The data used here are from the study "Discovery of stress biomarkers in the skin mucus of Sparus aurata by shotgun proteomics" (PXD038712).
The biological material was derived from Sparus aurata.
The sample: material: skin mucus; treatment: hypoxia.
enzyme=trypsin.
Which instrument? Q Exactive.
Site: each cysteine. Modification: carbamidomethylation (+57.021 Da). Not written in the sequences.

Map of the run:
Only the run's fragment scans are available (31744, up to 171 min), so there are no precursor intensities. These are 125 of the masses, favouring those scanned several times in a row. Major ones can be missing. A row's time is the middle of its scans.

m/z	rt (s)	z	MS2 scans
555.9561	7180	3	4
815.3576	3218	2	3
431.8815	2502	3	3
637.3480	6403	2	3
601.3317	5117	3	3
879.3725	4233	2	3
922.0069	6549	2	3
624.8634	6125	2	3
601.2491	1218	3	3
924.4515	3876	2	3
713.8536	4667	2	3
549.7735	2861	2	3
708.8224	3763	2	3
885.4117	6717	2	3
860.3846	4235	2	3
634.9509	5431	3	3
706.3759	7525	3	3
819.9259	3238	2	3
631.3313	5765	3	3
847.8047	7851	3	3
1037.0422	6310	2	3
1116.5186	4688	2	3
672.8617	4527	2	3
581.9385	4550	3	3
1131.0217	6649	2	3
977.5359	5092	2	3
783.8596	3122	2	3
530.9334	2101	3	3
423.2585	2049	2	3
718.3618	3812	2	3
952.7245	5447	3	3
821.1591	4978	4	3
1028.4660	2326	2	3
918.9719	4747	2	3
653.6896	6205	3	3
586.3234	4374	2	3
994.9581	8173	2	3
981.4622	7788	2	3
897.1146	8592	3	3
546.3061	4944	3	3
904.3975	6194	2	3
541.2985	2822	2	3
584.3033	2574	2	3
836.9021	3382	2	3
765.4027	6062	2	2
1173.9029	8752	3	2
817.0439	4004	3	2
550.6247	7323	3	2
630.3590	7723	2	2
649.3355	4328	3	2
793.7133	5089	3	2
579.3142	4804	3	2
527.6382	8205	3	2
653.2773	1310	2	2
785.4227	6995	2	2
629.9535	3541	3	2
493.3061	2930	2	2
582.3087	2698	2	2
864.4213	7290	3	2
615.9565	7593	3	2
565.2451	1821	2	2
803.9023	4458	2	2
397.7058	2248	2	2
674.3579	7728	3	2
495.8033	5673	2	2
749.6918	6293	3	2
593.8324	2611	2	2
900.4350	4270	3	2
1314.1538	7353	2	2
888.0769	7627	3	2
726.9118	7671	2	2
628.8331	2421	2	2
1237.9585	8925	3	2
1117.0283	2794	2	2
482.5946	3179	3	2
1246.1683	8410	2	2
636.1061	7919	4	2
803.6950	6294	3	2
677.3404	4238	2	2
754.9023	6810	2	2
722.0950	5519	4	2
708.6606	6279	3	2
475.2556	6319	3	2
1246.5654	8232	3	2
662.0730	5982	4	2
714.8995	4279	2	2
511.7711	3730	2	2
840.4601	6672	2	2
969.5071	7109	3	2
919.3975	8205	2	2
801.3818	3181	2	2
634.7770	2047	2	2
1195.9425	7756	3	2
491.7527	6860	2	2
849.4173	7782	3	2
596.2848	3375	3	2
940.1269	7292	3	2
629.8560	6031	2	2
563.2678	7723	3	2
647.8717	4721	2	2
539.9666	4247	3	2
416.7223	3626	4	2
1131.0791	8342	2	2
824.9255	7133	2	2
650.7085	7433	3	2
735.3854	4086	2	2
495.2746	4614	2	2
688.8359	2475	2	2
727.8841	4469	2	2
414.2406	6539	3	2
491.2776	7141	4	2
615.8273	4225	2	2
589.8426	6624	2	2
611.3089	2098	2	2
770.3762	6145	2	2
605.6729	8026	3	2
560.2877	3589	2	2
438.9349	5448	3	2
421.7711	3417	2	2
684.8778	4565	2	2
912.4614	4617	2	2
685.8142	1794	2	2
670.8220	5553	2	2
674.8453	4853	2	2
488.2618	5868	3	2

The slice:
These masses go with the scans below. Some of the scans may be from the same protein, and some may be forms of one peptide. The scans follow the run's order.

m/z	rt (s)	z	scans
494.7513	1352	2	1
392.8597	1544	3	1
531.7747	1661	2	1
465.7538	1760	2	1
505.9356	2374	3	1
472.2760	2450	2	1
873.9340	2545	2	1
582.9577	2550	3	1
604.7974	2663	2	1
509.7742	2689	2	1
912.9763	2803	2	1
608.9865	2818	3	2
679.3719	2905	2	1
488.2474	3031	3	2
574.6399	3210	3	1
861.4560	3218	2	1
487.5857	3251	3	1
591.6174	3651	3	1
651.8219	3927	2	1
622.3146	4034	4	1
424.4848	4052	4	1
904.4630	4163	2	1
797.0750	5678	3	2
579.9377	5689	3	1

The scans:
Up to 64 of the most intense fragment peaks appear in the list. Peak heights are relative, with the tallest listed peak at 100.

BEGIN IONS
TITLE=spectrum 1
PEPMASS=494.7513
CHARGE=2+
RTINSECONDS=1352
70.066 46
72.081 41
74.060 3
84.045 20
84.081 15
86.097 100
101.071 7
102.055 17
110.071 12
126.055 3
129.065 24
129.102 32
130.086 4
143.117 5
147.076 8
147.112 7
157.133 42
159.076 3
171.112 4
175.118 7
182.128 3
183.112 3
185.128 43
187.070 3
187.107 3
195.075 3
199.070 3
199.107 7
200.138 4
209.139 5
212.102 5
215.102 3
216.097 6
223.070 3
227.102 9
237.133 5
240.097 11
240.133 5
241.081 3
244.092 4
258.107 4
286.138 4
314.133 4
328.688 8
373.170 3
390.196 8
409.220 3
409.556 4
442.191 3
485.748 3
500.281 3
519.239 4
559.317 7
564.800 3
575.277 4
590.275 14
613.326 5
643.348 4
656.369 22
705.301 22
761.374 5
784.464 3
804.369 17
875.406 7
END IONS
Call: LAVDAENEK
ID confidence: very high
Next best: none found
Peaks accounted for: 147.112 = y1, 390.196 = y3, 519.239 = y4, 590.275 = y5, 705.301 = y6, 804.369 = y7, 875.406 = y8, 185.128 = b2, 129.102 = y1-H2O, 130.086 = y1-NH3, 373.170 = y3-NH3, 157.133 = a2, 485.748 = p-H2O 2+, 143.117 = internal AV-CO, 159.076 = internal DA-CO, 171.112 = internal AV, 187.070 = internal DA, 187.107 = internal VD-CO, 215.102 = internal VD, 216.097 = internal EN-CO, 244.092 = internal EN, 286.138 = internal AVD, 72.081 = imm(V), 84.045 = imm(E-H2O), 84.081 = imm(K-NH3), 86.097 = imm(L/I), 102.055 = imm(E)

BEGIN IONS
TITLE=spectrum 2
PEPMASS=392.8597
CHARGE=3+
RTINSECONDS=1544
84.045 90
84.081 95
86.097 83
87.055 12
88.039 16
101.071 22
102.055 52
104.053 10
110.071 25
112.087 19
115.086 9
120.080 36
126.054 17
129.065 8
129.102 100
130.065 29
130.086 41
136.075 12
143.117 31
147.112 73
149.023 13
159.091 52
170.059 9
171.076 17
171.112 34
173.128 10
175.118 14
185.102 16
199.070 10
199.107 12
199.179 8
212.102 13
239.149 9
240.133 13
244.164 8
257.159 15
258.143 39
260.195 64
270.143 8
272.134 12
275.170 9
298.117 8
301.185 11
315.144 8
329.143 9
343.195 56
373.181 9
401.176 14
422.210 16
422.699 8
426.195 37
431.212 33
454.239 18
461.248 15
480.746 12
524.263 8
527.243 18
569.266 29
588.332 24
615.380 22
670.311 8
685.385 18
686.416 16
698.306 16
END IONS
Call: ESVRDEWQK
ID confidence: very high
Next best: none found
Peaks accounted for: 147.112 = y1, 275.170 = y2, 461.248 = y3, 431.212 = y6 2+, 480.746 = y7 2+, 524.263 = y8 2+, 129.102 = y1-H2O, 130.086 = y1-NH3, 257.159 = y2-H2O, 258.143 = y2-NH3, 422.210 = y6-H2O 2+, 422.699 = y6-NH3 2+, 199.070 = b2-H2O, 454.239 = b4-H2O, 569.266 = b5-H2O, 698.306 = b6-H2O, 102.055 = a1, 401.176 = internal RDE, 84.045 = imm(E-H2O), 84.081 = imm(K-NH3), 88.039 = imm(D), 101.071 = imm(Q), 112.087 = imm(R-NH3), 159.091 = imm(W)

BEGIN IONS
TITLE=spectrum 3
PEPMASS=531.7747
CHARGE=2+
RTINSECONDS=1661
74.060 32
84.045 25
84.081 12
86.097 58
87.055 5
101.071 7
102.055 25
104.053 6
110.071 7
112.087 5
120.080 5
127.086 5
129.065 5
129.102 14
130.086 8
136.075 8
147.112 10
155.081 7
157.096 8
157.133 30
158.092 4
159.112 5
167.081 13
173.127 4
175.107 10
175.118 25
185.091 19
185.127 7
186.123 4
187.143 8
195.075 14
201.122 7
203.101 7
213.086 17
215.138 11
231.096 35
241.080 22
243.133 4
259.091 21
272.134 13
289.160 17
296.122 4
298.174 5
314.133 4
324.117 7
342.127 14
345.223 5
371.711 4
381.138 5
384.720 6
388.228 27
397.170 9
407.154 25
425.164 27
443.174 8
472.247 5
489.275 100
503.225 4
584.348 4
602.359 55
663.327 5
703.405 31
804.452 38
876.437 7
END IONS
Call: EETTLTVNR
ID confidence: very high
Next best: none found
Peaks accounted for: 175.118 = y1, 289.160 = y2, 388.228 = y3, 489.275 = y4, 602.359 = y5, 703.405 = y6, 804.452 = y7, 259.091 = b2, 158.092 = y1-NH3, 272.134 = y2-NH3, 472.247 = y4-NH3, 584.348 = y5-H2O, 241.080 = b2-H2O, 342.127 = b3-H2O, 443.174 = b4-H2O, 102.055 = a1, 231.096 = a2, 173.127 = internal TV-CO, 175.107 = internal TT-CO, 185.091 = internal TT-H2O, 187.143 = internal TL-CO, 201.122 = internal TV, 203.101 = internal TT, 215.138 = internal TL, 74.060 = imm(T), 84.045 = imm(E-H2O), 86.097 = imm(L/I), 87.055 = imm(N), 112.087 = imm(R-NH3)

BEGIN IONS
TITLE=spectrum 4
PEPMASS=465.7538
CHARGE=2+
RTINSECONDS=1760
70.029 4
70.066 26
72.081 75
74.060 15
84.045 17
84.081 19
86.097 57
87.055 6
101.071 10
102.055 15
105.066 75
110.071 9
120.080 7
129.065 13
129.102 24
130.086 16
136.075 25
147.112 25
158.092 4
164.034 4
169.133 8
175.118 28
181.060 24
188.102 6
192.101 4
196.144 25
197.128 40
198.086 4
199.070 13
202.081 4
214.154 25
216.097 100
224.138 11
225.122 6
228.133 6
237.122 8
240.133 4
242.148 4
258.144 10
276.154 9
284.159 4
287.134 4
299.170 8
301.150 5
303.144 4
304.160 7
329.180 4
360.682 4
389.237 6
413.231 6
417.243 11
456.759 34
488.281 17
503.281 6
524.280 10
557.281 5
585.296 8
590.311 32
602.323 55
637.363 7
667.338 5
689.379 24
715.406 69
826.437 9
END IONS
Call: SQINALER
ID confidence: very high
Next best: none found
Peaks accounted for: 175.118 = y1, 304.160 = y2, 417.243 = y3, 488.281 = y4, 602.323 = y5, 715.406 = y6, 216.097 = b2, 329.180 = b3, 158.092 = y1-NH3, 287.134 = y2-NH3, 585.296 = y5-NH3, 826.437 = y7-NH3, 413.231 = y7-H2O 2+, 198.086 = b2-H2O, 199.070 = b2-NH3, 188.102 = a2, 299.170 = internal INA, 84.045 = imm(E-H2O), 86.097 = imm(L/I), 87.055 = imm(N), 101.071 = imm(Q), 102.055 = imm(E)

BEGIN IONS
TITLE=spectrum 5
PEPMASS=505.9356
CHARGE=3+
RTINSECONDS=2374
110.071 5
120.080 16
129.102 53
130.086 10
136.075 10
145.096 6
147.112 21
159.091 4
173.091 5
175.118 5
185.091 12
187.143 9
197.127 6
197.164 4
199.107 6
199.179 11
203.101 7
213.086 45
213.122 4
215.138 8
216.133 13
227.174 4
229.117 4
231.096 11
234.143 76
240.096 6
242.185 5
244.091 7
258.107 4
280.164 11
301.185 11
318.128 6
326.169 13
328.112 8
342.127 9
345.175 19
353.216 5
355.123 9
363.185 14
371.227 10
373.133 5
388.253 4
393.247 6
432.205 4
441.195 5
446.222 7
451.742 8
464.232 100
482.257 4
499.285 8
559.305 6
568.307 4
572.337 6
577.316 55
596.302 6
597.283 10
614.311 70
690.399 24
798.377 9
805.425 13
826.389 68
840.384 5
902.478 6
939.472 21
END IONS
Call: KIEQDPDLITESK
ID confidence: very high
Next best: none found
Peaks accounted for: 147.112 = y1, 234.143 = y2, 363.185 = y3, 464.232 = y4, 577.316 = y5, 690.399 = y6, 805.425 = y7, 902.478 = y8, 451.742 = y8 2+, 242.185 = b2, 371.227 = b3, 499.285 = b4, 614.311 = b5, 826.389 = b7, 939.472 = b8, 129.102 = y1-H2O, 130.086 = y1-NH3, 216.133 = y2-H2O, 345.175 = y3-H2O, 173.091 = y3-H2O 2+, 446.222 = y4-H2O, 559.305 = y5-H2O, 353.216 = b3-H2O, 482.257 = b4-NH3, 596.302 = b5-H2O, 597.283 = b5-NH3, 185.091 = internal DP-CO, 187.143 = internal IT-CO, 197.127 = internal IT-H2O, 199.179 = internal LI-CO, 203.101 = internal TE-CO, 213.086 = internal DP, 215.138 = internal IT, 227.174 = internal LI, 229.117 = internal DL, 231.096 = internal TE, 240.096 = internal EQ-H2O, 244.091 = internal QD, 258.107 = internal EQ, 318.128 = internal TES, 326.169 = internal PDL, 328.112 = internal DPD, 355.123 = internal EQD-H2O, 373.133 = internal EQD, 441.195 = internal DPDL

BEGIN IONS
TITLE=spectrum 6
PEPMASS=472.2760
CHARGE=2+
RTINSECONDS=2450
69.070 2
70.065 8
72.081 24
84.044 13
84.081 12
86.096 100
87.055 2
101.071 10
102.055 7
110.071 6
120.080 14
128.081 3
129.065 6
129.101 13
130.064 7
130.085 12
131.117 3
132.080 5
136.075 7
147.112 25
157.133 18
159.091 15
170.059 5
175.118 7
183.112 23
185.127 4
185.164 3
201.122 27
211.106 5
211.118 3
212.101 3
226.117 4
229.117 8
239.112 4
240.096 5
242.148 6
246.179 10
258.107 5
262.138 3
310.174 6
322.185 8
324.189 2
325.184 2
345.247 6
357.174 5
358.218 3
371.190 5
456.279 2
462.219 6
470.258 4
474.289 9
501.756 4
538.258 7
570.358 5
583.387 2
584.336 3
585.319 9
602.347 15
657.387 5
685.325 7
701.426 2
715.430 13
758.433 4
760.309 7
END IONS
Call: EVLQEVVK
ID confidence: low
Next best: EVIQEVVK (low)
I/L variants: identical fragment masses.
Peaks accounted for (top candidate): 147.112 = y1, 246.179 = y2, 345.247 = y3, 474.289 = y4, 602.347 = y5, 715.430 = y6, 358.218 = y6 2+, 229.117 = b2, 470.258 = b4, 129.101 = y1-H2O, 130.085 = y1-NH3, 456.279 = y4-H2O, 584.336 = y5-H2O, 585.319 = y5-NH3, 211.106 = b2-H2O, 324.189 = b3-H2O, 102.055 = a1, 201.122 = a2, 240.096 = internal QE-H2O, 242.148 = internal LQ, 258.107 = internal QE, 357.174 = internal QEV, 371.190 = internal LQE, 72.081 = imm(V), 84.044 = imm(E-H2O), 84.081 = imm(K-NH3), 86.096 = imm(L/I), 101.071 = imm(Q)

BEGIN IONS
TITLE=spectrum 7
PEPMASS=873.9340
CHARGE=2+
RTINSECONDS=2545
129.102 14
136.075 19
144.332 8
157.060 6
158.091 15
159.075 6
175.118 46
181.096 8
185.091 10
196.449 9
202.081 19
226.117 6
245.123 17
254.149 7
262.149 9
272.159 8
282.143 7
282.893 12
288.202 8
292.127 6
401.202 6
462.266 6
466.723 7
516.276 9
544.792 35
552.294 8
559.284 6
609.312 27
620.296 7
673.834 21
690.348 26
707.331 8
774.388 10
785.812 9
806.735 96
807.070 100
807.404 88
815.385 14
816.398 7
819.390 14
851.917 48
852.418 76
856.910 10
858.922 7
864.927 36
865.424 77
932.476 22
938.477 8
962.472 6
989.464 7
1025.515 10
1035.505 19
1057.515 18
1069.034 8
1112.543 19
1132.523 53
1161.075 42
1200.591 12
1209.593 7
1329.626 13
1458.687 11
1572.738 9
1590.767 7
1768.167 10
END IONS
Call: TGIEEERIENNSLSR
ID confidence: very high
Next best: none found
Peaks accounted for: 175.118 = y1, 262.149 = y2, 462.266 = y4, 690.348 = y6, 819.390 = y7, 932.476 = y8, 544.792 = y9 2+, 609.312 = y10 2+, 673.834 = y11 2+, 159.075 = b2, 272.159 = b3, 401.202 = b4, 815.385 = b7, 1057.515 = b9, 1572.738 = b14, 158.091 = y1-NH3, 245.123 = y2-NH3, 559.284 = y5-NH3, 1200.591 = y10-NH3, 1329.626 = y11-NH3, 1458.687 = y12-NH3, 254.149 = b3-H2O, 864.927 = p-H2O 2+, 865.424 = p-NH3 2+

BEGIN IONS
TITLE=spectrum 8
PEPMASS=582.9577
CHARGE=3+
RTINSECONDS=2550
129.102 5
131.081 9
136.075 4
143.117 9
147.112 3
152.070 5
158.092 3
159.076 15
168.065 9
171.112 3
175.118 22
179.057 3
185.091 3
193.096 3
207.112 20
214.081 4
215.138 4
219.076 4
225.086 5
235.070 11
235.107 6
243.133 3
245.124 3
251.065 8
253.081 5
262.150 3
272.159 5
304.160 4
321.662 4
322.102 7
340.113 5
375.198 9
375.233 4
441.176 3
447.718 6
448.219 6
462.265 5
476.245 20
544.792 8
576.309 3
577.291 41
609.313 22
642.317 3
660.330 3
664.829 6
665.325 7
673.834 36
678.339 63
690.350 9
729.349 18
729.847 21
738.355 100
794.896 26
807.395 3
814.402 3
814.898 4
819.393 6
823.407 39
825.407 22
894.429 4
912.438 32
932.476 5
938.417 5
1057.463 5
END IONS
The same neutral mass as scan 7, at another charge and at about the same time. The peaks in common include that scan's y2, y4, y6, y7, y8, y9 2+, y10 2+ and y11 2+.
Call: TGIEEERIENNSLSR
ID confidence: very high
Next best: none found
Peaks accounted for: 175.118 = y1, 262.150 = y2, 375.233 = y3, 462.265 = y4, 576.309 = y5, 690.350 = y6, 819.393 = y7, 932.476 = y8, 544.792 = y9 2+, 609.313 = y10 2+, 673.834 = y11 2+, 738.355 = y12 2+, 794.896 = y13 2+, 823.407 = y14 2+, 159.076 = b2, 272.159 = b3, 158.092 = y1-NH3, 245.124 = y2-NH3, 664.829 = y11-H2O 2+, 665.325 = y11-NH3 2+, 729.349 = y12-H2O 2+, 729.847 = y12-NH3 2+, 814.402 = y14-H2O 2+, 814.898 = y14-NH3 2+, 131.081 = a2, 143.117 = internal GI-CO, 171.112 = internal GI, 215.138 = internal IE-CO, 243.133 = internal IE

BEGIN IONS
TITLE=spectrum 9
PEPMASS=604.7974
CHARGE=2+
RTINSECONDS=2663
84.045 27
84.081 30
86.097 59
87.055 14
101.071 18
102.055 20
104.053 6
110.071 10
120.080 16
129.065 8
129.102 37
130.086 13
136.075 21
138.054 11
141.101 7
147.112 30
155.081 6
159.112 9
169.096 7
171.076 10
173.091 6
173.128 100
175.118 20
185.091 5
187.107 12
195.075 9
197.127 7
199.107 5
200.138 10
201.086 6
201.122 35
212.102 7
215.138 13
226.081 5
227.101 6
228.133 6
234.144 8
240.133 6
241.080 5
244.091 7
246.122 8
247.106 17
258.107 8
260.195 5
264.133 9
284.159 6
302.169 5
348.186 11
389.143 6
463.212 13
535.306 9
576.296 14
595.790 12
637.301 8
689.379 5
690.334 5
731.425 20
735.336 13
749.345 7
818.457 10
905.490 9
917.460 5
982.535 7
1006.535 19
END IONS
Call: QYNNLLDNSK
ID confidence: very high
Next best: none found
Peaks accounted for: 147.112 = y1, 234.144 = y2, 348.186 = y3, 463.212 = y4, 576.296 = y5, 689.379 = y6, 917.460 = y8, 129.102 = y1-H2O, 130.086 = y1-NH3, 389.143 = b3-NH3, 101.071 = a1, 264.133 = a2, 595.790 = p-H2O 2+, 84.045 = imm(Q-NH3), 84.081 = imm(K-NH3), 86.097 = imm(L/I), 87.055 = imm(N), 136.075 = imm(Y)

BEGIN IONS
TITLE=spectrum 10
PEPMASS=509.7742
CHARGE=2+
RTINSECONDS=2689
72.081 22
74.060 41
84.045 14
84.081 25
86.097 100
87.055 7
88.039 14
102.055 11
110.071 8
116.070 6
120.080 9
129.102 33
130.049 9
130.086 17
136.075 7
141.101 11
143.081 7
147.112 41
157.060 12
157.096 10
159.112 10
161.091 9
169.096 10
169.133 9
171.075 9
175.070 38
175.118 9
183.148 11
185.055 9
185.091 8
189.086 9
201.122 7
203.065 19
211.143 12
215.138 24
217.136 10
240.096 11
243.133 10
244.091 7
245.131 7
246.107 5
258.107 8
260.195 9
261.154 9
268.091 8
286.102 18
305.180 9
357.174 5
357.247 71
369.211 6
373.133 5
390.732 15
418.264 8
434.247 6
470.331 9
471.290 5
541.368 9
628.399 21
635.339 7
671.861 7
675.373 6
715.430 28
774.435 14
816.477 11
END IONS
Call: DSTSSALPLK
ID confidence: very high
Next best: none found
Peaks accounted for: 147.112 = y1, 260.195 = y2, 357.247 = y3, 470.331 = y4, 541.368 = y5, 628.399 = y6, 715.430 = y7, 816.477 = y8, 203.065 = b2, 129.102 = y1-H2O, 130.086 = y1-NH3, 185.055 = b2-H2O, 286.102 = b3-H2O, 373.133 = b4-H2O, 88.039 = a1, 175.070 = a2, 161.091 = internal ST-CO, 171.075 = internal ST-H2O, 183.148 = internal LP-CO, 189.086 = internal ST, 211.143 = internal LP, 246.107 = internal SSA, 369.211 = internal SALP, 74.060 = imm(T), 84.081 = imm(K-NH3), 86.097 = imm(L/I)
Likely co-fragmented peptide: LENEILSAK [z=2] - 243.133 = b2, 305.180 = y3, 357.174 = b3, 418.264 = y4, 774.435 = y7

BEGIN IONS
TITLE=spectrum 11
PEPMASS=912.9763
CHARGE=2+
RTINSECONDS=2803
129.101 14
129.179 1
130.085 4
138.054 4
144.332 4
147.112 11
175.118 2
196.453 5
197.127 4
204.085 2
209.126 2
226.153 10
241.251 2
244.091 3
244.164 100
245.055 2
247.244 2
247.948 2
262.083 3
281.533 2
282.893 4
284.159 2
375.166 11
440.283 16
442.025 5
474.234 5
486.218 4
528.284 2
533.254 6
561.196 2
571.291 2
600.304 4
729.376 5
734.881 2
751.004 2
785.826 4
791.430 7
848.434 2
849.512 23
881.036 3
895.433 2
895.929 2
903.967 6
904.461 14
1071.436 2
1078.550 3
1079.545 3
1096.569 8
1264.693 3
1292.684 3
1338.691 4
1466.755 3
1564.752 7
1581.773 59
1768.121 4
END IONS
Call: QDISRPQLSAPVSSDPK
ID confidence: very high
Next best: none found
Peaks accounted for: 147.112 = y1, 244.164 = y2, 533.254 = y5, 729.376 = y7, 734.881 = y14 2+, 791.430 = y15 2+, 244.091 = b2, 600.304 = b5, 1096.569 = b10, 1292.684 = b12, 1466.755 = b14, 1581.773 = b15, 129.101 = y1-H2O, 130.085 = y1-NH3, 226.153 = y2-H2O, 1078.550 = b10-H2O, 1079.545 = b10-NH3, 1564.752 = b15-NH3, 1264.693 = a12, 903.967 = p-H2O 2+, 904.461 = p-NH3 2+, 197.127 = internal PV, 284.159 = internal PVS, 486.218 = internal PVSSD

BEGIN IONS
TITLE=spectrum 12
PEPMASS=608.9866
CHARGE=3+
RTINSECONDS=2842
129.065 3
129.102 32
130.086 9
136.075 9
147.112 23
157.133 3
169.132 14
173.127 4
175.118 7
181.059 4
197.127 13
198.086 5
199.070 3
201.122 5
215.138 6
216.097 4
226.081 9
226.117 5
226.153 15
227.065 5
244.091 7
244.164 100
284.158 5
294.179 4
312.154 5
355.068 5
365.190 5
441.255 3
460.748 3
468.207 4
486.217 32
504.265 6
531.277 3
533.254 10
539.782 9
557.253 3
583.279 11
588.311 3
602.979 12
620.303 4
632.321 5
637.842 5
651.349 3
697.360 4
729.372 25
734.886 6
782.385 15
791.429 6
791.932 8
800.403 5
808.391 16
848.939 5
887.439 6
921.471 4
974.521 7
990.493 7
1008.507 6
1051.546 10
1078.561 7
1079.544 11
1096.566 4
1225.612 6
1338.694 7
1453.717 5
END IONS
Same neutral mass as scan 11, in a different charge state. The peaks in common include that scan's b2, b10, y1, y2, y5, y7, y14 2+ and y15 2+.
Call: QDISRPQLSAPVSSDPK
ID confidence: very high
Next best: none found
Peaks accounted for: 147.112 = y1, 244.164 = y2, 533.254 = y5, 632.321 = y6, 729.372 = y7, 365.190 = y7 2+, 800.403 = y8, 887.439 = y9, 734.886 = y14 2+, 791.429 = y15 2+, 848.939 = y16 2+, 244.091 = b2, 697.360 = b6, 1096.566 = b10, 129.102 = y1-H2O, 130.086 = y1-NH3, 226.153 = y2-H2O, 226.081 = b2-H2O, 227.065 = b2-NH3, 583.279 = b5-NH3, 808.391 = b7-NH3, 921.471 = b8-NH3, 460.748 = b8-H2O 2+, 1008.507 = b9-NH3, 504.265 = b9-H2O 2+, 1078.561 = b10-H2O, 1079.544 = b10-NH3, 539.782 = b10-H2O 2+, 588.311 = b11-H2O 2+, 637.842 = b12-H2O 2+, 782.385 = b15-H2O 2+, 216.097 = a2, 602.979 = p-H2O 3+, 169.132 = internal PV-CO, 173.127 = internal IS-CO, 197.127 = internal PV, 201.122 = internal IS, 226.117 = internal PQ, 284.158 = internal PVS, 486.217 = internal PVSSD, 791.932 = y15 2+ iso1

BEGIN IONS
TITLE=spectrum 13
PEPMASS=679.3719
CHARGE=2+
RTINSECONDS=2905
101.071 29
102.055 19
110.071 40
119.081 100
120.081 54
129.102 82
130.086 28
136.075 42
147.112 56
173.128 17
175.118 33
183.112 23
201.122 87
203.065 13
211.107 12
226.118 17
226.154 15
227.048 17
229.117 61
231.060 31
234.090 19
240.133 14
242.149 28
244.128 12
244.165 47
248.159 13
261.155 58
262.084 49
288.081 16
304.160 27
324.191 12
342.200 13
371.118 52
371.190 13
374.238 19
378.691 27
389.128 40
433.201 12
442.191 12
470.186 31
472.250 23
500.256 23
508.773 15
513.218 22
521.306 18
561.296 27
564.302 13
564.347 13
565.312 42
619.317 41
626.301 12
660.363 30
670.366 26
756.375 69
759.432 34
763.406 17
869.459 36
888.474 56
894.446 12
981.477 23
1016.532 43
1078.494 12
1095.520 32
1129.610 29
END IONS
Call: EVLQEVVKEER
ID confidence: very high
Next best: none found
Peaks accounted for: 175.118 = y1, 304.160 = y2, 433.201 = y3, 561.296 = y4, 660.363 = y5, 759.432 = y6, 888.474 = y7, 1016.532 = y8, 508.773 = y8 2+, 1129.610 = y9, 565.312 = y9 2+, 229.117 = b2, 342.200 = b3, 500.256 = y8-NH3 2+, 211.107 = b2-H2O, 324.191 = b3-H2O, 102.055 = a1, 201.122 = a2, 670.366 = p-H2O 2+, 371.190 = internal LQE, 101.071 = imm(Q)
Likely co-fragmented peptide: TCNSMNQFINK [z=2] - 147.112 = y1, 261.155 = y2, 262.084 = b2, 374.238 = y3, 521.306 = y4, 763.406 = y6, 894.446 = y7, 981.477 = y8, 1095.520 = y9

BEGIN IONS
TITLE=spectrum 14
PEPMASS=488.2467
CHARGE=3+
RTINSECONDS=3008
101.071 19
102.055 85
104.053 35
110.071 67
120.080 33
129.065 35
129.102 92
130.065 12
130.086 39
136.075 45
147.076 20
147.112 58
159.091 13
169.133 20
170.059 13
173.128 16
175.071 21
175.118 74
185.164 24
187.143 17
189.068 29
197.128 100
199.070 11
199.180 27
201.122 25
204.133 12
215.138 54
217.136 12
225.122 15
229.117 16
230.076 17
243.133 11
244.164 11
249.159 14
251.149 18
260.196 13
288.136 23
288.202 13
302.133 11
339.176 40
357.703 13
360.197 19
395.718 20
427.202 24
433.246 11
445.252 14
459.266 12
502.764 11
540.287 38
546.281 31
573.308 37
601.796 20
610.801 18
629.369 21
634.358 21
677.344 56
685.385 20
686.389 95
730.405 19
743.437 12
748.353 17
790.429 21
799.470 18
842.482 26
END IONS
Call: EIESDVIHLHDR
ID confidence: very high
Next best: none found
Peaks accounted for: 175.118 = y1, 427.202 = y3, 540.287 = y4, 677.344 = y5, 339.176 = y5 2+, 790.429 = y6, 395.718 = y6 2+, 445.252 = y7 2+, 502.764 = y8 2+, 546.281 = y9 2+, 610.801 = y10 2+, 243.133 = b2, 601.796 = y10-H2O 2+, 225.122 = b2-H2O, 102.055 = a1, 215.138 = a2, 302.133 = internal SDV, 110.071 = imm(H)

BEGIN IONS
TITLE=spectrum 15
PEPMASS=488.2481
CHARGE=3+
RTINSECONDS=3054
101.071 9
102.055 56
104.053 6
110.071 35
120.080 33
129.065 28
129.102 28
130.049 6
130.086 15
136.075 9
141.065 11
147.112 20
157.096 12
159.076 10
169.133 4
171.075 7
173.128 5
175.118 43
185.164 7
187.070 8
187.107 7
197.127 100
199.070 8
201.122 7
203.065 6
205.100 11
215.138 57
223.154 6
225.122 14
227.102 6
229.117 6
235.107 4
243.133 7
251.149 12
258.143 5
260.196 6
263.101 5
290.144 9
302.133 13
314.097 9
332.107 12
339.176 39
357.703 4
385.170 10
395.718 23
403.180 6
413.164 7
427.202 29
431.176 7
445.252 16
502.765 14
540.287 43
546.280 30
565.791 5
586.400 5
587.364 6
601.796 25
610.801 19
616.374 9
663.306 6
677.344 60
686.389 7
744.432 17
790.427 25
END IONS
The same precursor as scan 14. Recurring here: that scan's y5, y5 2+, y6, y6 2+, y7 2+, y8 2+, y9 2+ and y10 2+.
Call: EIESDVIHLHDR
ID confidence: very high
Next best: none found
Peaks accounted for: 175.118 = y1, 290.144 = y2, 427.202 = y3, 540.287 = y4, 677.344 = y5, 339.176 = y5 2+, 790.427 = y6, 395.718 = y6 2+, 445.252 = y7 2+, 502.765 = y8 2+, 546.280 = y9 2+, 610.801 = y10 2+, 243.133 = b2, 205.100 = y3-H2O 2+, 601.796 = y10-H2O 2+, 225.122 = b2-H2O, 102.055 = a1, 215.138 = a2, 203.065 = internal SD, 223.154 = internal IH-CO, 251.149 = internal IH, 302.133 = internal SDV, 314.097 = internal ESD-H2O, 332.107 = internal ESD, 431.176 = internal ESDV, 110.071 = imm(H)

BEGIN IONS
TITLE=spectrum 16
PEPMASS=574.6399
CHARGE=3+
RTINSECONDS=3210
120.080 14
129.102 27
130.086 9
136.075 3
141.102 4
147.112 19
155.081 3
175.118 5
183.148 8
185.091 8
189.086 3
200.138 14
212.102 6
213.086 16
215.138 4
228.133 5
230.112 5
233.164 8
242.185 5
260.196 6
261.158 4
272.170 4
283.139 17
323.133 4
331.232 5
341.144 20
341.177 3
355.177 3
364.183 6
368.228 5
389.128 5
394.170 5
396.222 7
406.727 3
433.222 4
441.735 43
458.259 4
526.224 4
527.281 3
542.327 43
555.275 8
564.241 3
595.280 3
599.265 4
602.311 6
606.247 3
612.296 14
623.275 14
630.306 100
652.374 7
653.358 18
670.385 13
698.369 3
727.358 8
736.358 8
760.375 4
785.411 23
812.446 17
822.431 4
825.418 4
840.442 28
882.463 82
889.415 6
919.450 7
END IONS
Call: KLSEDGPIPDQPNAIK
ID confidence: very high
Next best: none found
Peaks accounted for: 147.112 = y1, 260.196 = y2, 331.232 = y3, 542.327 = y5, 670.385 = y6, 785.411 = y7, 882.463 = y8, 441.735 = y8 2+, 242.185 = b2, 458.259 = b4, 630.306 = b6, 727.358 = b7, 364.183 = b7 2+, 840.442 = b8, 129.102 = y1-H2O, 130.086 = y1-NH3, 653.358 = y6-NH3, 433.222 = y8-NH3 2+, 555.275 = b5-H2O, 612.296 = b6-H2O, 355.177 = b7-H2O 2+, 822.431 = b8-H2O, 602.311 = a6, 812.446 = a8, 155.081 = internal GP, 185.091 = internal PD-CO, 212.102 = internal PN, 213.086 = internal PD, 283.139 = internal PNA, 341.144 = internal PDQ, 389.128 = internal SEDG, 396.222 = internal PNAI, 623.275 = internal PDQPNA

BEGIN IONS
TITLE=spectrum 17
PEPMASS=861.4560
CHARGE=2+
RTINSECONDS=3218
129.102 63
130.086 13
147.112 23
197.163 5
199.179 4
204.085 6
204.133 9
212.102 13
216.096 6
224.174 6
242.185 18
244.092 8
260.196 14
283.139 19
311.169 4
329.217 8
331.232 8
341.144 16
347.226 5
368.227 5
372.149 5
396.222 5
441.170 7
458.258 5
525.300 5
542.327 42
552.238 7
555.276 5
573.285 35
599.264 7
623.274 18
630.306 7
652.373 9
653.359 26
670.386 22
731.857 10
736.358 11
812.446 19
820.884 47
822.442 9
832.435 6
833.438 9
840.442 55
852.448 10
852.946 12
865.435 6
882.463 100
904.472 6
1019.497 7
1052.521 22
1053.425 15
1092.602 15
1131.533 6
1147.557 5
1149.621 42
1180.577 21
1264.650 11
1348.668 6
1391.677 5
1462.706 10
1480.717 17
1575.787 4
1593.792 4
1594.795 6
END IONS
The same neutral mass as scan 16, at another charge and at about the same time. Shared peaks include that scan's b6, b8, y1, y2, y3, y5, y6 and y8.
Call: KLSEDGPIPDQPNAIK
ID confidence: very high
Next best: none found
Peaks accounted for: 147.112 = y1, 260.196 = y2, 331.232 = y3, 542.327 = y5, 670.386 = y6, 882.463 = y8, 1092.602 = y10, 1149.621 = y11, 1264.650 = y12, 1480.717 = y14, 1593.792 = y15, 242.185 = b2, 329.217 = b3, 458.258 = b4, 573.285 = b5, 630.306 = b6, 840.442 = b8, 1052.521 = b10, 1180.577 = b11, 1391.677 = b13, 1462.706 = b14, 731.857 = b14 2+, 1575.787 = b15, 129.102 = y1-H2O, 130.086 = y1-NH3, 525.300 = y5-NH3, 653.359 = y6-NH3, 865.435 = y8-NH3, 224.174 = b2-H2O, 555.276 = b5-H2O, 812.446 = a8, 852.448 = p-H2O 2+, 852.946 = p-NH3 2+, 212.102 = internal PN, 216.096 = internal DQ-CO, 244.092 = internal DQ, 283.139 = internal PNA, 341.144 = internal PDQ, 396.222 = internal PNAI, 552.238 = internal PDQPN, 623.274 = internal PDQPNA, 1594.795 = y15 iso1

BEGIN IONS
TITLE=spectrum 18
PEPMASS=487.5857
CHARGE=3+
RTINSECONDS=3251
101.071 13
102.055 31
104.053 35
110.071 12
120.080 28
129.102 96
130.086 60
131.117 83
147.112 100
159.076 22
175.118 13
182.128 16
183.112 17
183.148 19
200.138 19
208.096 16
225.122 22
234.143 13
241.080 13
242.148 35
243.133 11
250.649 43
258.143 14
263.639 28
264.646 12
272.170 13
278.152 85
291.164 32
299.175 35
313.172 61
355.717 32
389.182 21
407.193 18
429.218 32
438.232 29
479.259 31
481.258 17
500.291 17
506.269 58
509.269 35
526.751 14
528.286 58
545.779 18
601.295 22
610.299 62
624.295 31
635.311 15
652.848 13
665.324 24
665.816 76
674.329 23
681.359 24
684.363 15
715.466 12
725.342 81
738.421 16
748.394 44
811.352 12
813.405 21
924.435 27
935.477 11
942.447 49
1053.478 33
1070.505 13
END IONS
Call: LQEEGDRLIEMK
ID confidence: very high
Next best: none found
Peaks accounted for: 147.112 = y1, 278.152 = y2, 407.193 = y3, 481.258 = y8 2+, 545.779 = y9 2+, 610.299 = y10 2+, 674.329 = y11 2+, 242.148 = b2, 129.102 = y1-H2O, 130.086 = y1-NH3, 389.182 = y3-H2O, 601.295 = y10-H2O 2+, 665.324 = y11-H2O 2+, 665.816 = y11-NH3 2+, 225.122 = b2-NH3, 811.352 = b7-NH3, 924.435 = b8-NH3, 101.071 = imm(Q), 102.055 = imm(E), 104.053 = imm(M)

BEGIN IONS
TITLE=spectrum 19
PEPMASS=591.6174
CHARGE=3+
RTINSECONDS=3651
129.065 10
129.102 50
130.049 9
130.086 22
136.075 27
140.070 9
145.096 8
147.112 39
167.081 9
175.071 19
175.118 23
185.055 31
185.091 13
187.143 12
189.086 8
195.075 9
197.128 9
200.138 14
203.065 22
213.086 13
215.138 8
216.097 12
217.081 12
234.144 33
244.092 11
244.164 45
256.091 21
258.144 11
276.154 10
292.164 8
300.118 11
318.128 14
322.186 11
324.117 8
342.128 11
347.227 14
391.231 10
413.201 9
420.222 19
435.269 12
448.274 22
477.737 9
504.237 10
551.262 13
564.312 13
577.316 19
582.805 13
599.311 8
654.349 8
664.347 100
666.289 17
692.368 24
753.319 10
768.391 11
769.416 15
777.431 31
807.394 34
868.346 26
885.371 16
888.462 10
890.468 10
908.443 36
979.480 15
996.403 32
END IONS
Call: KYQMDSDQLSETLSK
ID confidence: very high
Next best: none found
Peaks accounted for: 147.112 = y1, 234.144 = y2, 347.227 = y3, 448.274 = y4, 577.316 = y5, 664.347 = y6, 777.431 = y7, 292.164 = b2, 420.222 = b3, 551.262 = b4, 666.289 = b5, 753.319 = b6, 868.346 = b7, 996.403 = b8, 129.102 = y1-H2O, 130.086 = y1-NH3, 888.462 = y8-NH3, 300.118 = internal SET-H2O, 318.128 = internal SET, 136.075 = imm(Y)

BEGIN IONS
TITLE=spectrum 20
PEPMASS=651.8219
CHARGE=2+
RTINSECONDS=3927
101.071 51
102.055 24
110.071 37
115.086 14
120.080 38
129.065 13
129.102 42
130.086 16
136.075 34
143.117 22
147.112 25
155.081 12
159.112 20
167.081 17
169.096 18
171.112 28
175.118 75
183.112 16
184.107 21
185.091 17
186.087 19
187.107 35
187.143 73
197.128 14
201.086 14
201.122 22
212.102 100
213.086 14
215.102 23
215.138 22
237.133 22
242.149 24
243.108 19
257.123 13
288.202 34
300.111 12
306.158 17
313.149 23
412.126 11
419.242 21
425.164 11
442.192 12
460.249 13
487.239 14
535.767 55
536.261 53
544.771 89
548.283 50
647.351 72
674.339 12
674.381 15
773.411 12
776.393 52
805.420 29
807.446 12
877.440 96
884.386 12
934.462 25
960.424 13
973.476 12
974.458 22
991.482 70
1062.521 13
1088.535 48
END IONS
Call: VDPNTEVEIMR
ID confidence: very high
Next best: none found
Peaks accounted for: 175.118 = y1, 306.158 = y2, 419.242 = y3, 548.283 = y4, 647.351 = y5, 776.393 = y6, 877.440 = y7, 991.482 = y8, 1088.535 = y9, 544.771 = y9 2+, 215.102 = b2, 973.476 = y8-H2O, 974.458 = y8-NH3, 487.239 = y8-H2O 2+, 535.767 = y9-H2O 2+, 536.261 = y9-NH3 2+, 187.107 = a2, 184.107 = internal PN-CO, 185.091 = internal DP-CO, 212.102 = internal PN, 213.086 = internal DP, 313.149 = internal PNT, 442.192 = internal PNTE, 102.055 = imm(E)
Likely co-fragmented peptide: GGQQEMTLGDLR [z=2] - 243.108 = b3, 288.202 = y2, 460.249 = y4, 674.381 = y6, 805.420 = y7, 934.462 = y8, 1062.521 = y9

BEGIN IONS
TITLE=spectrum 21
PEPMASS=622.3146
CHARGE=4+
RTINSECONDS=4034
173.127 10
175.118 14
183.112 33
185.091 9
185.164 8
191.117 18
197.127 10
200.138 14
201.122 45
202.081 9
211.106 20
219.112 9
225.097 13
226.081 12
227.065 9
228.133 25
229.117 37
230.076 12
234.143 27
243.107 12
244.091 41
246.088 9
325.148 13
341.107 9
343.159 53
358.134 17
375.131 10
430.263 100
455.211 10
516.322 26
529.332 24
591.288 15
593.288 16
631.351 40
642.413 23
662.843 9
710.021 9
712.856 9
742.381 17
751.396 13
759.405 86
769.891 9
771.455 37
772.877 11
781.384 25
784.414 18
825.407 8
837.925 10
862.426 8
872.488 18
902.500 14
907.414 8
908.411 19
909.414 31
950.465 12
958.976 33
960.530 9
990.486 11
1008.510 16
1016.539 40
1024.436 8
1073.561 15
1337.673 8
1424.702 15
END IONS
Call: LNDQVNQLHSTYNSLQDNVRK
ID confidence: very high
Next best: none found
Peaks accounted for: 516.322 = y4, 631.351 = y5, 759.405 = y6, 872.488 = y7, 1073.561 = y9, 1337.673 = y11, 1424.702 = y12, 712.856 = y12 2+, 781.384 = y13 2+, 837.925 = y14 2+, 958.976 = y16 2+, 1008.510 = y17 2+, 228.133 = b2, 343.159 = b3, 742.381 = y6-NH3, 772.877 = y13-NH3 2+, 950.465 = y16-NH3 2+, 211.106 = b2-NH3, 325.148 = b3-H2O, 200.138 = a2, 358.134 = internal NDQ

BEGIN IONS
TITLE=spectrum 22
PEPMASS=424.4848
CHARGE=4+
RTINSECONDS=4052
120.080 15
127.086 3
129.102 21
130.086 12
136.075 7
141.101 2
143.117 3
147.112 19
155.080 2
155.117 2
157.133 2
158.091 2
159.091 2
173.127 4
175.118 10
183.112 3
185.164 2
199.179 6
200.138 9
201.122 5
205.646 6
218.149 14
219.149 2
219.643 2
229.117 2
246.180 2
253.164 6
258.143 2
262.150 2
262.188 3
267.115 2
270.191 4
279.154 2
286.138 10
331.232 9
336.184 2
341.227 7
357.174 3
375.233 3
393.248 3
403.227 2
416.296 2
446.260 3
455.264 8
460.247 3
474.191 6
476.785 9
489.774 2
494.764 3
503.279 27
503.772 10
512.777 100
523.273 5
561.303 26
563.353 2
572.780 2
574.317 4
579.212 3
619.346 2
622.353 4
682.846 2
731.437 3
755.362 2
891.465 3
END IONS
Call: LRAPLSRDDPAGDLAK
ID confidence: very high
Next best: none found
Peaks accounted for: 147.112 = y1, 218.149 = y2, 331.232 = y3, 446.260 = y4, 503.279 = y5, 574.317 = y6, 336.184 = y7 2+, 572.780 = y11 2+, 270.191 = b2, 341.227 = b3, 219.643 = b4 2+, 455.264 = b8 2+, 512.777 = b9 2+, 561.303 = b10 2+, 682.846 = b13 2+, 129.102 = y1-H2O, 130.086 = y1-NH3, 200.138 = y2-H2O, 201.122 = y2-NH3, 253.164 = b2-NH3, 127.086 = b2-NH3 2+, 503.772 = b9-H2O 2+, 229.117 = internal DL, 286.138 = internal GDL, 357.174 = internal AGDL, 474.191 = internal SRDD, 219.149 = y2 iso1

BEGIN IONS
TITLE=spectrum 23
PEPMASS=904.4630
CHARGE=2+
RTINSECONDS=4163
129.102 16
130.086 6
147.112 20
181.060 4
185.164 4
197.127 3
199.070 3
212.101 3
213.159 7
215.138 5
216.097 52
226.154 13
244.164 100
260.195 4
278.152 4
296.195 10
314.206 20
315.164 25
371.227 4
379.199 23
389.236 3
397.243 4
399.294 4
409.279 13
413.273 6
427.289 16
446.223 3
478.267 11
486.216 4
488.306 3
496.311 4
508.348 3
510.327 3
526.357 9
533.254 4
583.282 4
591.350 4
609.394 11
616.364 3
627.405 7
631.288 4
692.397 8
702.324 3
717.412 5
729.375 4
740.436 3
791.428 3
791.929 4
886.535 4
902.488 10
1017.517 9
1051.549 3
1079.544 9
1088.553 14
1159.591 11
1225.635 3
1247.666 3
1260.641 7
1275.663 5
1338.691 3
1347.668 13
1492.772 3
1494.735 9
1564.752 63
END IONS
Against scan 12, this peptide measures about 17.03 Da lighter. The peaks in common include that scan's y1, y2, y5, y7 and y15 2+. Shifted by that mass: that scan's b10 to 1079.544.
Call: [Gln->pyro-Glu]-QDISRPQLSAPVSSDPK
ID confidence: high
Next best: none found
Peaks accounted for: 147.112 = y1, 244.164 = y2, 446.223 = y4, 533.254 = y5, 729.375 = y7, 1225.635 = y12, 791.428 = y15 2+, 583.282 = b5, 1079.544 = b10, 1275.663 = b12, 1564.752 = b15, 129.102 = y1-H2O, 130.086 = y1-NH3, 226.154 = y2-H2O, 199.070 = a2, 1051.549 = a10, 1247.666 = a12, 486.216 = internal PVSSD, 791.929 = y15 2+ iso1

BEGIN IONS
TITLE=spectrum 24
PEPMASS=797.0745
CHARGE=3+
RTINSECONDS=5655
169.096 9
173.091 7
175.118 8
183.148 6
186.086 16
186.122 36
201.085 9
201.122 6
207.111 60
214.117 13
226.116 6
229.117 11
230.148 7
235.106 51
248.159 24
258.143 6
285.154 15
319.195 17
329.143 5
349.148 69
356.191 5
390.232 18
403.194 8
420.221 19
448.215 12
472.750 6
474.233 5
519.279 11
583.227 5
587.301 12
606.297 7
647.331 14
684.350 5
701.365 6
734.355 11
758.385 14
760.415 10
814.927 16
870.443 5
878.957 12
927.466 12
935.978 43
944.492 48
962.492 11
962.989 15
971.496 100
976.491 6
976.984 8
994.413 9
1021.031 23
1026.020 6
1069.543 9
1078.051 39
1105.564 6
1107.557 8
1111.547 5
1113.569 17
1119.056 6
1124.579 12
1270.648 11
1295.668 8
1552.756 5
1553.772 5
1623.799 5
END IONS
Call: YANVANQLNERENLLQEAATK
ID confidence: very high
Next best: none found
Peaks accounted for: 248.159 = y2, 319.195 = y3, 390.232 = y4, 519.279 = y5, 647.331 = y6, 760.415 = y7, 701.365 = y12 2+, 758.385 = y13 2+, 814.927 = y14 2+, 878.957 = y15 2+, 971.496 = y17 2+, 1021.031 = y18 2+, 1078.051 = y19 2+, 1113.569 = y20 2+, 235.106 = b2, 349.148 = b3, 448.215 = b4, 230.148 = y2-H2O, 870.443 = y15-NH3 2+, 962.492 = y17-H2O 2+, 962.989 = y17-NH3 2+, 1069.543 = y19-NH3 2+, 207.111 = a2, 420.221 = a4, 173.091 = internal AT, 186.086 = internal AN, 186.122 = internal NV-CO, 201.085 = internal EA, 214.117 = internal NV, 285.154 = internal ANV, 329.143 = internal QEA, 356.191 = internal NQL

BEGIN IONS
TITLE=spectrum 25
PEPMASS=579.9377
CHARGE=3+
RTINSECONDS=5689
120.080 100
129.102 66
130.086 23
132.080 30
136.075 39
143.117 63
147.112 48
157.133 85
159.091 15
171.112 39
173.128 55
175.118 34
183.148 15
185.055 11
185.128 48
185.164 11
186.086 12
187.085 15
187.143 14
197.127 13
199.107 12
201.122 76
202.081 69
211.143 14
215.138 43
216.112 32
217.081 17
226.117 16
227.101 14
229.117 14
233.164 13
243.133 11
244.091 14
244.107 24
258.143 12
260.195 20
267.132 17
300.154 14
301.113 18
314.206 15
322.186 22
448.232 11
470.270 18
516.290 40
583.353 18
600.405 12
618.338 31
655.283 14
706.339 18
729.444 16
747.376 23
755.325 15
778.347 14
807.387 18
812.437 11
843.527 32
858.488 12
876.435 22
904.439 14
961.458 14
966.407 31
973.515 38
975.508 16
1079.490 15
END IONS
Call: AVNSEEFGPTMADLEK
ID confidence: high
Next best: none found
Peaks accounted for: 147.112 = y1, 706.339 = y6, 807.387 = y7, 904.439 = y8, 961.458 = y9, 171.112 = b2, 129.102 = y1-H2O, 130.086 = y1-NH3, 258.143 = y2-H2O, 143.117 = a2, 300.154 = internal ADL, 120.080 = imm(F)

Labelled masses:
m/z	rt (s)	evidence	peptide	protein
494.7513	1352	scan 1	LAVDAENEK	evpla
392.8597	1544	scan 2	ESVRDEWQK	evpla
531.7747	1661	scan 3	EETTLTVNR	evpla
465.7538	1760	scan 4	SQINALER	evpla
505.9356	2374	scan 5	KIEQDPDLITESK	evpla
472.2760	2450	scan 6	EVLQEVVK (I or L uncertain)	evpla
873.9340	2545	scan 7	TGIEEERIENNSLSR	evpla
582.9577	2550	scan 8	TGIEEERIENNSLSR	evpla
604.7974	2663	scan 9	QYNNLLDNSK	evpla
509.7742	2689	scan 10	DSTSSALPLK	evpla
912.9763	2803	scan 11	QDISRPQLSAPVSSDPK	evpla
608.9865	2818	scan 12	QDISRPQLSAPVSSDPK	evpla
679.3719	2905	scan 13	EVLQEVVKEER	evpla
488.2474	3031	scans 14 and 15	EIESDVIHLHDR	evpla
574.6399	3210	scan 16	KLSEDGPIPDQPNAIK	evpla
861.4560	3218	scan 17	KLSEDGPIPDQPNAIK	evpla
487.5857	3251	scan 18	LQEEGDRLIEMK	evpla
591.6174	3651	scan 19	KYQMDSDQLSETLSK	evpla
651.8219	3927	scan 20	VDPNTEVEIMR	evpla
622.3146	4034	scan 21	LNDQVNQLHSTYNSLQDNVRK	evpla
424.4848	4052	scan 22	LRAPLSRDDPAGDLAK	evpla
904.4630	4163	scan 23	[Gln->pyro-Glu]-QDISRPQLSAPVSSDPK	evpla
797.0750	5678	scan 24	YANVANQLNERENLLQEAATK	evpla
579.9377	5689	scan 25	AVNSEEFGPTMADLEK	evpla

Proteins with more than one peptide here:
- Scans 1, 2, 3, 4, 5, 6, 7, 8, 9, 10, 11, 12, 13, 14, 15, 16, 17, 18, 19, 20, 21, 22, 23, 24 and 25: 20 peptides of Envoplakin a (evpla, A0A671YGU6). These scans cover residues 49-57, 99-110, 146-161, 197-206, 273-284, 296-304, 324-338, 486-502, 528-543, 576-585, 630-645, 707-727, 1091-1098, 1114-1126, 1130-1144, 1175-1185, 1225-1235, 1246-1266 and 1550-1558 of its 1991 residues.